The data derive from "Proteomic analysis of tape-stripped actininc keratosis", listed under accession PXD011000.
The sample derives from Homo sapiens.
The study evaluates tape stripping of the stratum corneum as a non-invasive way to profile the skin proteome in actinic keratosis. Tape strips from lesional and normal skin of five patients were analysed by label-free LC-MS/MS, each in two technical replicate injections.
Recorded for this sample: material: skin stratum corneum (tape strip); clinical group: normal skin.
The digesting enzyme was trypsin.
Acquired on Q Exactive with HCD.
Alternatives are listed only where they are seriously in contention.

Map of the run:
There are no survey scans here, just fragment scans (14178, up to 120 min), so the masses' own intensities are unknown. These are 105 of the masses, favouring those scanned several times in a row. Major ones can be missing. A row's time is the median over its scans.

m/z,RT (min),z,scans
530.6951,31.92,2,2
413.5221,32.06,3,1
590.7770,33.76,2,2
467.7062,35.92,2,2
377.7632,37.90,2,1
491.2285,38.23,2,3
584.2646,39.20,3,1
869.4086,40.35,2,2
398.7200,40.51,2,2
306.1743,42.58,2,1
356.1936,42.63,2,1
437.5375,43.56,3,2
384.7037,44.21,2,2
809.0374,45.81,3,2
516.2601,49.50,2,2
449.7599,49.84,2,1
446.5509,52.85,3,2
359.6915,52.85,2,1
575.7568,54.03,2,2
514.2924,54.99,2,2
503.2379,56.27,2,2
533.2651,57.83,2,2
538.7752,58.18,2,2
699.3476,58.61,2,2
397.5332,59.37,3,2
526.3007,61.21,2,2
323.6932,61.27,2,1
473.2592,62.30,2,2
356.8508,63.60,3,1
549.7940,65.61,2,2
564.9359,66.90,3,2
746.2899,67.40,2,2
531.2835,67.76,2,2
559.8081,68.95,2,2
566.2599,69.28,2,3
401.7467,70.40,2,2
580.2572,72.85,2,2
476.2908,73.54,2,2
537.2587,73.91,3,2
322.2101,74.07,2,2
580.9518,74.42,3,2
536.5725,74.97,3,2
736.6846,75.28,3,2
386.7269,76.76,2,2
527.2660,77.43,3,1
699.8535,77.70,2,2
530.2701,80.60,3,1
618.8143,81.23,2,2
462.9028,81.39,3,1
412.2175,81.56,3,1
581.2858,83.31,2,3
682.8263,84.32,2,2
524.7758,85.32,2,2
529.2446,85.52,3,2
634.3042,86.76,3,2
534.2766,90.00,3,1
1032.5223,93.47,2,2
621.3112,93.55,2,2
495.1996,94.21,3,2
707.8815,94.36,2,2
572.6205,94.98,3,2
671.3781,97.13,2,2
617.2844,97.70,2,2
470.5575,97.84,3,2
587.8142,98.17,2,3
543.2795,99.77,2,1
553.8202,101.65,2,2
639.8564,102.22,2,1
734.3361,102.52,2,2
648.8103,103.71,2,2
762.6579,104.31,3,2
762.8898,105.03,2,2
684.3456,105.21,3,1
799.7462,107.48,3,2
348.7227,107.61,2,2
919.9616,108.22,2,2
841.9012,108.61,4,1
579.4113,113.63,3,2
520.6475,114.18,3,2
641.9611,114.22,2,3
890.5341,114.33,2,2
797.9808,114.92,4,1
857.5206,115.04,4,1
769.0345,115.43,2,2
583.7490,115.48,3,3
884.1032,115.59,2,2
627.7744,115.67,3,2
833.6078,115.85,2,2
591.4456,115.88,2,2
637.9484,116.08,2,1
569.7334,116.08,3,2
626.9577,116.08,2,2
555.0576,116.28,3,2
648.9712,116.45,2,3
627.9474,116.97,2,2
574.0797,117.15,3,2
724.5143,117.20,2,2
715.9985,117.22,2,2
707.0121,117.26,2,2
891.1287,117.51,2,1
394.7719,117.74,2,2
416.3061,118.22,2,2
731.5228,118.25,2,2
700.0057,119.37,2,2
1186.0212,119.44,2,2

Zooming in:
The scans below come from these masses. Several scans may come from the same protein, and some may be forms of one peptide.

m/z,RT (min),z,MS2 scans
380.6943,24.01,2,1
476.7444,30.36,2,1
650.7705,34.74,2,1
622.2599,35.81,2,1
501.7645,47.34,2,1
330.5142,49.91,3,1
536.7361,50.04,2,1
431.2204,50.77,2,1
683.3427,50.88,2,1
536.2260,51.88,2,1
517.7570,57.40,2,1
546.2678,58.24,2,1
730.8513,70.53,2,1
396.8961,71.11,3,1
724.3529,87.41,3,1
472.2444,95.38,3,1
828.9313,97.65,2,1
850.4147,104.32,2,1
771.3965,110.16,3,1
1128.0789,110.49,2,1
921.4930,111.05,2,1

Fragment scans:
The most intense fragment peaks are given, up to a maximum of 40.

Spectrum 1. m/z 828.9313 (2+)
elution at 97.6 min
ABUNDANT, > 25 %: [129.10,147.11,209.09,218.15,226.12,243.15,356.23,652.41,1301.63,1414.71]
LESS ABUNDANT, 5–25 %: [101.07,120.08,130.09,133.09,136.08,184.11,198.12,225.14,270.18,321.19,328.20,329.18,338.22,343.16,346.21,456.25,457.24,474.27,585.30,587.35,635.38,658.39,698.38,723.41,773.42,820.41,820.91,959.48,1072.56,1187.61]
Shortlist:
1) NKLNDLE(cam)DALQQAK 0.90
Fragment annotation: 101.07 -> imm. Q, 129.10 -> y1-H2O, 130.09 -> y1-NH3, 147.11 -> y1, 218.15 -> y2, 225.14 -> b2-H2O, 226.12 -> b2-NH3, 243.15 -> b2, 328.20 -> y3-H2O, 329.18 -> y3-NH3, 338.22 -> b3-H2O, 343.16 -> int(LND), 346.21 -> y3, 356.23 -> b3, 457.24 -> y4-NH3, 474.27 -> y4, 585.30 -> b5, 587.35 -> y5, 658.39 -> y6, 698.38 -> b6, 773.42 -> y7, 820.41 -> p-NH3^2, 820.91 -> p-NH3^2 M+1, 959.48 -> y8, 1072.56 -> y9, 1301.63 -> y11, 1414.71 -> y12

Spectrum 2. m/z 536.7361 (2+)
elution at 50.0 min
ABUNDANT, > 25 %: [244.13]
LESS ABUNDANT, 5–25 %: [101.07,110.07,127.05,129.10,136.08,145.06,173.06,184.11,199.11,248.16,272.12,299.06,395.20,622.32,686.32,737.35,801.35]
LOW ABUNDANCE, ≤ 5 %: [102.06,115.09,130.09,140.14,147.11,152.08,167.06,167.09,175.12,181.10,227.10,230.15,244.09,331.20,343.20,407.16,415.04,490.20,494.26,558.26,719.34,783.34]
Shortlist:
1) (cam)-DVDGAYM(ox)TK 0.85
Fragment annotation: 129.10 -> y1-H2O, 130.09 -> y1-NH3, 136.08 -> imm. Y, 145.06 -> a1, 147.11 -> y1, 173.06 -> b1, 230.15 -> y2-H2O, 244.09 -> int(DGA), 244.13 -> a2, 248.16 -> y2, 272.12 -> b2, 331.20 -> y3-CH4SO, 395.20 -> y3, 407.16 -> int(DGAY), 494.26 -> y4-CH4SO, 558.26 -> y4, 622.32 -> y6-CH4SO, 686.32 -> y6, 737.35 -> y7-CH4SO, 783.34 -> y7-H2O, 801.35 -> y7

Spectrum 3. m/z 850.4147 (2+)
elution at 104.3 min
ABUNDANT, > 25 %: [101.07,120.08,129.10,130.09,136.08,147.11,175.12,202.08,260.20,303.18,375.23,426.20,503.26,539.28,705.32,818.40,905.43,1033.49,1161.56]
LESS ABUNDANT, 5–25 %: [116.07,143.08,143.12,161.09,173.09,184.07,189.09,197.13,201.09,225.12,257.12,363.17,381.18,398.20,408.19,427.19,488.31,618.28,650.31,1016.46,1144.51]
Shortlist:
1) (pyro)-QISNLQQSISDAEQR 0.99
Fragment annotation: 101.07 -> imm. Q, 173.09 -> int(AE-CO), 175.12 -> y1, 184.07 -> int(SN-H2O), 197.13 -> a2, 201.09 -> int(AE), 202.08 -> int(SN), 225.12 -> b2, 257.12 -> int(QQ), 303.18 -> y2, 398.20 -> a4, 408.19 -> b4-H2O, 426.20 -> b4, 503.26 -> y4, 539.28 -> b5, 618.28 -> y5, 650.31 -> b6-NH3, 705.32 -> y6, 818.40 -> y7, 905.43 -> y8, 1016.46 -> y9-NH3, 1033.49 -> y9, 1161.56 -> y10

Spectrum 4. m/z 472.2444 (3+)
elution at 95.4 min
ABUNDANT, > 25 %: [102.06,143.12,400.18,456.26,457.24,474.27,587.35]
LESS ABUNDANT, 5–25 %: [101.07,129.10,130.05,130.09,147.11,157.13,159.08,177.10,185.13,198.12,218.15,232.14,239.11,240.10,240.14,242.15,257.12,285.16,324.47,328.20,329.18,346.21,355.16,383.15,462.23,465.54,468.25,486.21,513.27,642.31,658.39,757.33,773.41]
Relative to scan 1, this peptide measures about 242.14 Da lighter. The peaks in common include scan 1's y1, y2, y3, y4, y5, y6 and y7.
Shortlist:
1) (cam)-LNDLEDALQQAK 0.75
Fragment annotation: 101.07 -> imm. Q, 102.06 -> imm. E, 129.10 -> y1-H2O, 130.09 -> y1-NH3, 143.12 -> a1, 147.11 -> y1, 157.13 -> int(AL-CO), 185.13 -> int(AL), 218.15 -> y2, 242.15 -> int(LQ), 257.12 -> int(QQ), 285.16 -> b2, 328.20 -> y3-H2O, 329.18 -> y3-NH3, 346.21 -> y3, 383.15 -> b3-NH3, 400.18 -> b3, 456.26 -> y4-H2O, 457.24 -> y4-NH3, 474.27 -> y4, 513.27 -> b4, 587.35 -> y5, 642.31 -> b5, 658.39 -> y6, 757.33 -> b6, 773.41 -> y7

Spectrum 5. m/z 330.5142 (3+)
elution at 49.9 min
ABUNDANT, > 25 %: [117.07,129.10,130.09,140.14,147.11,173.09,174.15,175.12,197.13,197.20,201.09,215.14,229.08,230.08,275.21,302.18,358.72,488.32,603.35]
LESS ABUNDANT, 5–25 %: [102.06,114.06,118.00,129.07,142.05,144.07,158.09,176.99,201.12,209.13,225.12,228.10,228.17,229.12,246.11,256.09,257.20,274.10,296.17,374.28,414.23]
Shortlist:
1) (cam)-SEIDNVKK 0.70
Fragment annotation: 102.06 -> imm. E, 117.07 -> a1, 129.10 -> y1-H2O, 130.09 -> y1-NH3, 147.11 -> y1, 246.11 -> a2, 256.09 -> b2-H2O, 257.20 -> y2-H2O, 274.10 -> b2, 275.21 -> y2, 302.18 -> y5^2, 358.72 -> y6^2, 374.28 -> y3, 414.23 -> y7-H2O^2, 488.32 -> y4, 603.35 -> y5

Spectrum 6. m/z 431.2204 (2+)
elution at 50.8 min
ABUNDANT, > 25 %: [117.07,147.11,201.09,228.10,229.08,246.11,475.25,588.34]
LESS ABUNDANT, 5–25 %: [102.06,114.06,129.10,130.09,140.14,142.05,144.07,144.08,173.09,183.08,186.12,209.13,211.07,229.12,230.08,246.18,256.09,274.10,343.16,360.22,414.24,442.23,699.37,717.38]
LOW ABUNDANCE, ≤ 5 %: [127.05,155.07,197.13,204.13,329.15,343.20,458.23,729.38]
Shortlist:
1) (cam)-SEIDNVK 0.85
Fragment annotation: 102.06 -> imm. E, 117.07 -> a1, 129.10 -> y1-H2O, 130.09 -> y1-NH3, 147.11 -> y1, 229.12 -> int(ID), 230.08 -> int(DN), 246.11 -> a2, 246.18 -> y2, 256.09 -> b2-H2O, 274.10 -> b2, 329.15 -> int(DNV), 343.16 -> int(IDN), 343.20 -> y3-NH3, 360.22 -> y3, 442.23 -> int(IDNV), 458.23 -> y4-NH3, 475.25 -> y4, 588.34 -> y5, 699.37 -> y6-H2O, 717.38 -> y6

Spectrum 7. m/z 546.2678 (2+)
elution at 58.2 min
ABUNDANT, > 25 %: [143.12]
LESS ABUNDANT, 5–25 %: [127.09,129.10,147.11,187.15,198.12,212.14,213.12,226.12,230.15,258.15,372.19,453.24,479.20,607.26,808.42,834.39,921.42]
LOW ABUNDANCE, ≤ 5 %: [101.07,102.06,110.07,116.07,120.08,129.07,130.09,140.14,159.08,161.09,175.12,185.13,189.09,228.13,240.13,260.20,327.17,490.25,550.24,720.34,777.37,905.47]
Shortlist:
1) (cam)-LSGGLGAGSC(cam)R 0.85
Fragment annotation: 101.07 -> int(GA-CO), 129.07 -> int(GA), 143.12 -> a1, 175.12 -> y1, 228.13 -> int(GGL), 230.15 -> a2, 240.13 -> b2-H2O, 258.15 -> b2, 372.19 -> b4, 479.20 -> y4, 550.24 -> y5, 607.26 -> y6, 720.34 -> y7, 777.37 -> y8, 834.39 -> y9, 921.42 -> y10

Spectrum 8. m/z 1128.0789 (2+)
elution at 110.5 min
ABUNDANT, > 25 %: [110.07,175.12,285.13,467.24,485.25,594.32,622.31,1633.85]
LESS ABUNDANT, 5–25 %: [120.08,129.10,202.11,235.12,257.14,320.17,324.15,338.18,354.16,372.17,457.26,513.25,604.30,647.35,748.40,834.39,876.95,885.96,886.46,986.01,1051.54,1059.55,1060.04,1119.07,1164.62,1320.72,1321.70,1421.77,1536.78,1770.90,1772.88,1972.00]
Shortlist:
1) HFSIHPDTGVITTTTPFLDR 0.99
Fragment annotation: 110.07 -> imm. H, 120.08 -> imm. F, 175.12 -> y1, 235.12 -> int(HP), 257.14 -> a2, 285.13 -> b2, 320.17 -> int(SIH-H2O), 338.18 -> int(SIH), 354.16 -> b3-H2O, 372.17 -> b3, 457.26 -> a4, 467.24 -> b4-H2O, 485.25 -> b4, 594.32 -> a5, 604.30 -> b5-H2O, 622.31 -> b5, 647.35 -> y5, 748.40 -> y6, 834.39 -> b7, 876.95 -> y16-H2O^2, 885.96 -> y16^2, 886.46 -> y16^2 M+1, 986.01 -> y18^2, 1051.54 -> y9, 1059.55 -> y19^2, 1060.04 -> y19^2 M+1, 1119.07 -> p-H2O^2, 1164.62 -> y10, 1320.72 -> y12, 1421.77 -> y13, 1536.78 -> y14, 1633.85 -> y15, 1770.90 -> y16

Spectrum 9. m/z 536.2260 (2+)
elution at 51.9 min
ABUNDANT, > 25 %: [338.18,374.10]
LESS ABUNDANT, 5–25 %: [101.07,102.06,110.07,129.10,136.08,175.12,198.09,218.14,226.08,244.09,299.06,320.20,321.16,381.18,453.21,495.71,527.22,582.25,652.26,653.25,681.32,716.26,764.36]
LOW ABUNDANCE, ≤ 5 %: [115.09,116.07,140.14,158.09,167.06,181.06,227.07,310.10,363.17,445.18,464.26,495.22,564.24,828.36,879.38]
Shortlist:
1) QDM(ox)VEDYR 0.99
Fragment annotation: 101.07 -> a1, 102.06 -> imm. E, 136.08 -> imm. Y, 158.09 -> y1-NH3, 175.12 -> y1, 226.08 -> b2-H2O, 227.07 -> b2-NH3, 244.09 -> b2, 321.16 -> y2-NH3, 338.18 -> y2, 374.10 -> b3-NH3, 453.21 -> y3, 527.22 -> p-H2O^2, 564.24 -> y4-H2O, 582.25 -> y4, 681.32 -> y5, 716.26 -> b6-H2O, 764.36 -> y6-CH4SO, 828.36 -> y6, 879.38 -> y7-CH4SO

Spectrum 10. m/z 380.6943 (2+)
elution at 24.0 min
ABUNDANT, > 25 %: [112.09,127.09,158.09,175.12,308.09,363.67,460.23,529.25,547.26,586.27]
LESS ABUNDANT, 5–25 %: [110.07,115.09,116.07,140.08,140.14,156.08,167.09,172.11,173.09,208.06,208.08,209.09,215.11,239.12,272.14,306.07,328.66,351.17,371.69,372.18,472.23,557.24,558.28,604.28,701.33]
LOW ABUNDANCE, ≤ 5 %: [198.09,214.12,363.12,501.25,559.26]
Shortlist:
1) (cam)-RSGGGGGR 0.65
Fragment annotation: 112.09 -> imm. R-NH3, 158.09 -> y1-NH3, 175.12 -> y1, 215.11 -> y2-NH3, 272.14 -> y3-NH3, 371.69 -> p-H2O^2, 372.18 -> p-NH3^2, 460.23 -> y6, 472.23 -> b5, 501.25 -> a6, 529.25 -> b6, 547.26 -> y7, 558.28 -> a7, 586.27 -> b7

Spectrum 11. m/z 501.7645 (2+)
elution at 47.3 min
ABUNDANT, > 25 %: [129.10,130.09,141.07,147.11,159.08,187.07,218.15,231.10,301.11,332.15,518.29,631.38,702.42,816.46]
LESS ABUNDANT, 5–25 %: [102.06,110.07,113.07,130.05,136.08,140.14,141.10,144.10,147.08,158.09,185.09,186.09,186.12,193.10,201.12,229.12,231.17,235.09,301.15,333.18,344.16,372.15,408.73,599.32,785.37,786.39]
Shortlist:
1) GENALK(cam)DAK 0.85
Fragment annotation: 102.06 -> imm. E, 129.10 -> y1-H2O, 130.09 -> y1-NH3, 147.11 -> y1, 158.09 -> int(NA-CO), 159.08 -> a2, 186.09 -> int(NA), 187.07 -> b2, 201.12 -> y2-NH3, 218.15 -> y2, 301.11 -> b3, 301.15 -> int(K(cam)D), 333.18 -> y3, 344.16 -> a4, 372.15 -> b4, 408.73 -> y7^2, 518.29 -> y4, 631.38 -> y5, 702.42 -> y6, 785.37 -> b7, 816.46 -> y7

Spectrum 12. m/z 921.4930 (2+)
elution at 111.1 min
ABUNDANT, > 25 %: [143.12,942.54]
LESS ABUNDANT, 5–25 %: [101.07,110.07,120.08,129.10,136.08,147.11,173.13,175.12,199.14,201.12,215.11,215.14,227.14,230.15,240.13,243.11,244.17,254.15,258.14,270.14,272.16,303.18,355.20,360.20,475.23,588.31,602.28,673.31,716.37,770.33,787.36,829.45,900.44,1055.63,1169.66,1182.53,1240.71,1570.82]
Shortlist:
1) TATVDNANILLQIDNAR 0.60
2) TAVTDNANILLQIDNAR 0.40
Fragment annotation, assuming the first: 101.07 -> imm. Q, 175.12 -> y1, 254.15 -> int(ATV-H2O), 272.16 -> int(ATV), 355.20 -> b4-H2O, 360.20 -> y3, 475.23 -> y4, 588.31 -> y5, 602.28 -> b6, 673.31 -> b7, 716.37 -> y6, 770.33 -> b8-NH3, 787.36 -> b8, 829.45 -> y7, 900.44 -> b9, 942.54 -> y8, 1055.63 -> y9, 1169.66 -> y10, 1240.71 -> y11

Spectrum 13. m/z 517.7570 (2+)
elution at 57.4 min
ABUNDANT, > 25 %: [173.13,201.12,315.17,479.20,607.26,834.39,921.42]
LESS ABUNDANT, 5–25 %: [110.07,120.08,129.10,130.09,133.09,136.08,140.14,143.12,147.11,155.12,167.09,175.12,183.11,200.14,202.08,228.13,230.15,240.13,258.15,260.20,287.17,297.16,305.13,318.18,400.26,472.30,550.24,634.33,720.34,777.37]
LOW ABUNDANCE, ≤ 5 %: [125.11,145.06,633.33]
Relative to scan 7, the neutral mass is about 57.02 Da lighter. Shared peaks include scan 7's y1, y4, y5, y6, y7, y8, y9 and y10. Moved by the same mass: scan 7's b2 to 201.12, b4 to 315.17.
Shortlist:
1) LSGGLGAGSC(cam)R 0.99
Fragment annotation: 145.06 -> int(SG), 173.13 -> a2, 175.12 -> y1, 183.11 -> b2-H2O, 201.12 -> b2, 202.08 -> int(SGG), 228.13 -> int(GGL), 230.15 -> a3, 240.13 -> b3-H2O, 258.15 -> b3, 287.17 -> a4, 297.16 -> b4-H2O, 315.17 -> b4, 479.20 -> y4, 550.24 -> y5, 607.26 -> y6, 720.34 -> y7, 777.37 -> y8, 834.39 -> y9, 921.42 -> y10

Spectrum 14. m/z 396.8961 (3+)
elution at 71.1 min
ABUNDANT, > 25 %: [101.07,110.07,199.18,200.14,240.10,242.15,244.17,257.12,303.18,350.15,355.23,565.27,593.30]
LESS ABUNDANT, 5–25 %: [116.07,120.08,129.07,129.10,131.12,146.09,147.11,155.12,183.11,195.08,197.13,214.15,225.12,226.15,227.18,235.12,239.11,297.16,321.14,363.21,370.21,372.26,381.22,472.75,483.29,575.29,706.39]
Shortlist:
1) ILQQIPDHPK 0.99
Fragment annotation: 101.07 -> imm. Q, 110.07 -> imm. H, 129.10 -> y1-H2O, 147.11 -> y1, 199.18 -> a2, 214.15 -> int(LQ-CO), 226.15 -> y2-H2O, 227.18 -> b2, 235.12 -> int(HP), 242.15 -> int(LQ), 244.17 -> y2, 257.12 -> int(QQ), 297.16 -> y5^2, 350.15 -> int(PDH), 355.23 -> b3, 363.21 -> y3-H2O, 370.21 -> int(LQQ), 381.22 -> y3, 472.75 -> y8-H2O^2, 483.29 -> b4, 575.29 -> y5-H2O, 593.30 -> y5, 706.39 -> y6

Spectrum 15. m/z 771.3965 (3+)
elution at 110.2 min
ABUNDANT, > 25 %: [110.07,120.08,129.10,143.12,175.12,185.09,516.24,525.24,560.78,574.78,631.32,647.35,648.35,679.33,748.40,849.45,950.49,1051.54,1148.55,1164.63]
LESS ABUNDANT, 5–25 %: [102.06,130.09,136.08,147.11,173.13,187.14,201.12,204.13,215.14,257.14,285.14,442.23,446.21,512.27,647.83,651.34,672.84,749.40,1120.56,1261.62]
Relative to scan 8, this peptide measures about 57.02 Da heavier. The peaks in common include that scan's b2, y1, y5, y6, y9 and y10. Moved by the same mass: that scan's b5 to 679.33.
Shortlist:
1) HFSIH(cam)PDTGVITTTTPFLDR 0.65
Fragment annotation: 110.07 -> imm. H, 120.08 -> imm. F, 173.13 -> int(SI-CO), 175.12 -> y1, 187.14 -> int(IT-CO), 201.12 -> int(SI), 215.14 -> int(IT), 257.14 -> a2, 285.14 -> b2, 446.21 -> b7^2, 516.24 -> b9-H2O^2, 525.24 -> b9^2, 574.78 -> b10^2, 631.32 -> b11^2, 647.35 -> y5, 651.34 -> a5, 672.84 -> b12-H2O^2, 679.33 -> b5, 748.40 -> y6, 849.45 -> y7, 950.49 -> y8, 1051.54 -> y9, 1148.55 -> b10, 1164.63 -> y10, 1261.62 -> b11

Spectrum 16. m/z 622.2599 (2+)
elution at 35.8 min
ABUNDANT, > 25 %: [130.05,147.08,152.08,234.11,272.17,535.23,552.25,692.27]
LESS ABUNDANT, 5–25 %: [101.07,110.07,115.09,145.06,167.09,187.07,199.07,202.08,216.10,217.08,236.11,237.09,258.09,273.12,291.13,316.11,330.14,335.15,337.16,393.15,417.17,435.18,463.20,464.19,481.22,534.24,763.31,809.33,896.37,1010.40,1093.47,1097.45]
Shortlist:
1) QSHGAAPC(cam)SGGSQ 0.99
Fragment annotation: 101.07 -> a1, 110.07 -> imm. H, 130.05 -> y1-NH3, 145.06 -> int(SG), 147.08 -> y1, 199.07 -> b2-NH3, 202.08 -> int(SGG), 216.10 -> b2, 217.08 -> y2-NH3, 234.11 -> y2, 258.09 -> int(PC(cam)), 273.12 -> y3-H2O, 291.13 -> y3, 330.14 -> y4-H2O, 335.15 -> b3-H2O, 337.16 -> int(HGAA), 393.15 -> b4-NH3, 417.17 -> y5-H2O, 435.18 -> y5, 463.20 -> b5-H2O, 464.19 -> b5-NH3, 481.22 -> b5, 534.24 -> b6-H2O, 535.23 -> b6-NH3, 552.25 -> b6, 692.27 -> y7, 763.31 -> y8, 809.33 -> b8, 896.37 -> b9, 1010.40 -> b11, 1097.45 -> b12

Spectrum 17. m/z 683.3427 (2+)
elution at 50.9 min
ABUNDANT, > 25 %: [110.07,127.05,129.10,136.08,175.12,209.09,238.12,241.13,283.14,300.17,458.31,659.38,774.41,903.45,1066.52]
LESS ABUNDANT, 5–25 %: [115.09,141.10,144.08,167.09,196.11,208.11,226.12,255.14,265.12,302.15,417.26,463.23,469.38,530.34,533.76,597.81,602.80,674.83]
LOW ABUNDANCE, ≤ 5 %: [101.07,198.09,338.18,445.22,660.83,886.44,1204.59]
Shortlist:
1) (cam)-NKYEDEINKR 0.85
Fragment annotation: 136.08 -> imm. Y, 144.08 -> a1, 175.12 -> y1, 283.14 -> b2-NH3, 300.17 -> b2, 417.26 -> y3, 445.22 -> b3-H2O, 463.23 -> b3, 530.34 -> y4, 533.76 -> y8^2, 597.81 -> y9^2, 659.38 -> y5, 674.83 -> p-NH3^2, 774.41 -> y6, 903.45 -> y7, 1066.52 -> y8

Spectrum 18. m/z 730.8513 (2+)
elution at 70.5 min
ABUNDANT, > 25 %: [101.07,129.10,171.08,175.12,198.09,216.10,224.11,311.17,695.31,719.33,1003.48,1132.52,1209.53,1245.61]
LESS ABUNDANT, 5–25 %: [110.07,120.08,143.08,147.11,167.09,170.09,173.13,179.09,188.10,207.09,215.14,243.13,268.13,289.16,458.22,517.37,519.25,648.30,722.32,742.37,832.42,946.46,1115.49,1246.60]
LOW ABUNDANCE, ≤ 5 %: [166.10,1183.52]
Shortlist:
1) (cam)-ASLEGNLAETENR 0.70
Fragment annotation: 101.07 -> a1, 175.12 -> y1, 188.10 -> a2, 198.09 -> b2-H2O, 215.14 -> int(LE-CO), 216.10 -> b2, 243.13 -> int(LE), 289.16 -> y2, 311.17 -> b3-H2O, 458.22 -> b4, 519.25 -> y4, 648.30 -> y5, 719.33 -> y6, 742.37 -> b7, 832.42 -> y7, 946.46 -> y8, 1003.48 -> y9, 1115.49 -> y10-NH3, 1132.52 -> y10, 1245.61 -> y11

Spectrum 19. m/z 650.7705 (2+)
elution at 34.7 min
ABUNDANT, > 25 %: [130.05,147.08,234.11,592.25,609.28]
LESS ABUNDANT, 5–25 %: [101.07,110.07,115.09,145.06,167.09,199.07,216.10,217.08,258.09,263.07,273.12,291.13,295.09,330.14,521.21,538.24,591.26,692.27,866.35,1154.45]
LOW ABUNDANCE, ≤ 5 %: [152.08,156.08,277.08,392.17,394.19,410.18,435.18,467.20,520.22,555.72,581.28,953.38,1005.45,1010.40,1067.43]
Shortlist:
1) (cam)-QSHGAAPC(cam)SGGSQ 0.45
2) QSH(cam)GAAPC(cam)SGGSQ 0.25
Fragment annotation, assuming the first: 101.07 -> imm. Q, 110.07 -> imm. H, 130.05 -> y1-NH3, 145.06 -> int(SG), 147.08 -> y1, 216.10 -> y2-H2O, 217.08 -> y2-NH3, 234.11 -> y2, 258.09 -> int(PC(cam)), 273.12 -> b2, 291.13 -> y3, 330.14 -> y4-H2O, 392.17 -> b3-H2O, 410.18 -> b3, 435.18 -> y5, 467.20 -> b4, 520.22 -> b5-H2O, 521.21 -> b5-NH3, 538.24 -> b5, 581.28 -> a6, 591.26 -> b6-H2O, 592.25 -> b6-NH3, 609.28 -> b6, 692.27 -> y7, 866.35 -> b8, 953.38 -> b9, 1010.40 -> b10, 1067.43 -> b11, 1154.45 -> b12

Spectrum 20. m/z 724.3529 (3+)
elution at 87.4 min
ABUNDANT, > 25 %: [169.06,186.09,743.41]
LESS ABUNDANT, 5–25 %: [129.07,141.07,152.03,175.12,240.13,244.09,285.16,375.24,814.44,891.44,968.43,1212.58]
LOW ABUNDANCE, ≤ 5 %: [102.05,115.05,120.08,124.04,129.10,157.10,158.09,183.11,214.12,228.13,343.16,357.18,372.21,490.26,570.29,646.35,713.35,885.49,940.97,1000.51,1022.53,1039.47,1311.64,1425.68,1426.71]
Shortlist:
1) GQVGGE(cam)INVEMDAAPGVDLSR 0.10
2) GQVGGEINVE(cam)MDAAPGVDLSR 0.10
3) GQVGGEINVEM(cam)DAAPGVDLSR 0.10
Fragment annotation, assuming the first: 102.05 -> imm. E, 115.05 -> int(GG), 129.10 -> int(VG-CO), 157.10 -> int(VG), 158.09 -> a2, 169.06 -> b2-NH3, 175.12 -> y1, 186.09 -> b2, 214.12 -> int(NV), 228.13 -> int(QV), 240.13 -> int(AAP), 244.09 -> int(GE(cam)), 285.16 -> b3, 343.16 -> int(NVE), 357.18 -> int(GE(cam)I), 372.21 -> y7^2, 375.24 -> y3, 490.26 -> y4, 646.35 -> y6, 743.41 -> y7, 814.44 -> y8, 885.49 -> y9, 1000.51 -> y10

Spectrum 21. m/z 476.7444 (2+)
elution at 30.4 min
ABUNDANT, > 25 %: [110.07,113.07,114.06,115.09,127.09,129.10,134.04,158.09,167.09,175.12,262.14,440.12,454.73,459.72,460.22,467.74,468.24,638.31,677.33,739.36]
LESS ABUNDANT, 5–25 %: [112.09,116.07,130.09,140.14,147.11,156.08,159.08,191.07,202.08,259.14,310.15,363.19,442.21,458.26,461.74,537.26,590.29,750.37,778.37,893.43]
Shortlist:
1) (cam)-RTTSSSTR 0.85
Fragment annotation: 112.09 -> imm. R-NH3, 158.09 -> y1-NH3, 175.12 -> y1, 259.14 -> y2-NH3, 363.19 -> y3, 467.74 -> p-H2O^2, 468.24 -> p-NH3^2, 537.26 -> y5, 590.29 -> b5, 638.31 -> y6, 677.33 -> b6, 739.36 -> y7, 750.37 -> a7, 778.37 -> b7

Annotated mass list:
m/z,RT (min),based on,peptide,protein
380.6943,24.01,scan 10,(cam)-RSGGGGGR (uncertain),"KRT1 (or a close relative), if the peptide is right"
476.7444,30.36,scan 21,(cam)-RTTSSSTR,KRT1 (or a close relative)
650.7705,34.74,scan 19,(cam)-QSHGAAPC(cam)SGGSQ (only a guess),"S100A7 (or a close relative), if the peptide is right"
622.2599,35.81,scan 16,QSHGAAPC(cam)SGGSQ,S100A7 (or a close relative)
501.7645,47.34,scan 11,GENALK(cam)DAK,KRT1 (or a close relative)
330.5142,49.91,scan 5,(cam)-SEIDNVKK (uncertain),"KRT1 (or a close relative), if the peptide is right"
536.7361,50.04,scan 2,(cam)-DVDGAYM(ox)TK,KRT1 (or a close relative)
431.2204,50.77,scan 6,(cam)-SEIDNVK,KRT1 (or a close relative)
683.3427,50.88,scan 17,(cam)-NKYEDEINKR,KRT1 (or a close relative)
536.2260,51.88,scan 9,QDM(ox)VEDYR,KRT1 (or a close relative)
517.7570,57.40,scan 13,LSGGLGAGSC(cam)R,KRT17 (or a close relative)
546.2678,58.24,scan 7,(cam)-LSGGLGAGSC(cam)R,KRT17 (or a close relative)
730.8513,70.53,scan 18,(cam)-ASLEGNLAETENR (uncertain),"KRT17 (or a close relative), if the peptide is right"
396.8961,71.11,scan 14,ILQQIPDHPK,DSC1
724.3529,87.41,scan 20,GQVGGE(cam)INVEMDAAPGVDLSR (only a guess),"KRT17 (or a close relative), if the peptide is right"
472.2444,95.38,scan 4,(cam)-LNDLEDALQQAK (uncertain),"KRT1 (or a close relative), if the peptide is right"
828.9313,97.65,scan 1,NKLNDLE(cam)DALQQAK,KRT1 (or a close relative)
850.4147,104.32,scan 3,(pyro)-QISNLQQSISDAEQR,KRT1 (or a close relative)
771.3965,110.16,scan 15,HFSIH(cam)PDTGVITTTTPFLDR (uncertain),"DSC1, if the peptide is right"
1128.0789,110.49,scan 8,HFSIHPDTGVITTTTPFLDR,DSC1
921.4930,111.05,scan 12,TATVDNANILLQIDNAR (uncertain),"KRT17 (or a close relative), if the peptide is right"

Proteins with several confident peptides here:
- Scans 1, 2, 3, 6, 9, 11, 17 and 21: 8 peptides of Keratin, type II cytoskeletal 1 (KRT1, P04264). These scans cover residues 30-37, 260-277, 290-298, 410-416 and 418-455 of its 644 residues. 1 of the peptides could also come from a close relative. Scans 4, 5 and 10 may belong here too.
- Scans 8 and 14: 2 peptides of Desmocollin-1 (DSC1, Q08554). These scans cover residues 283-312 of its 894 residues. Scan 15 may belong here too.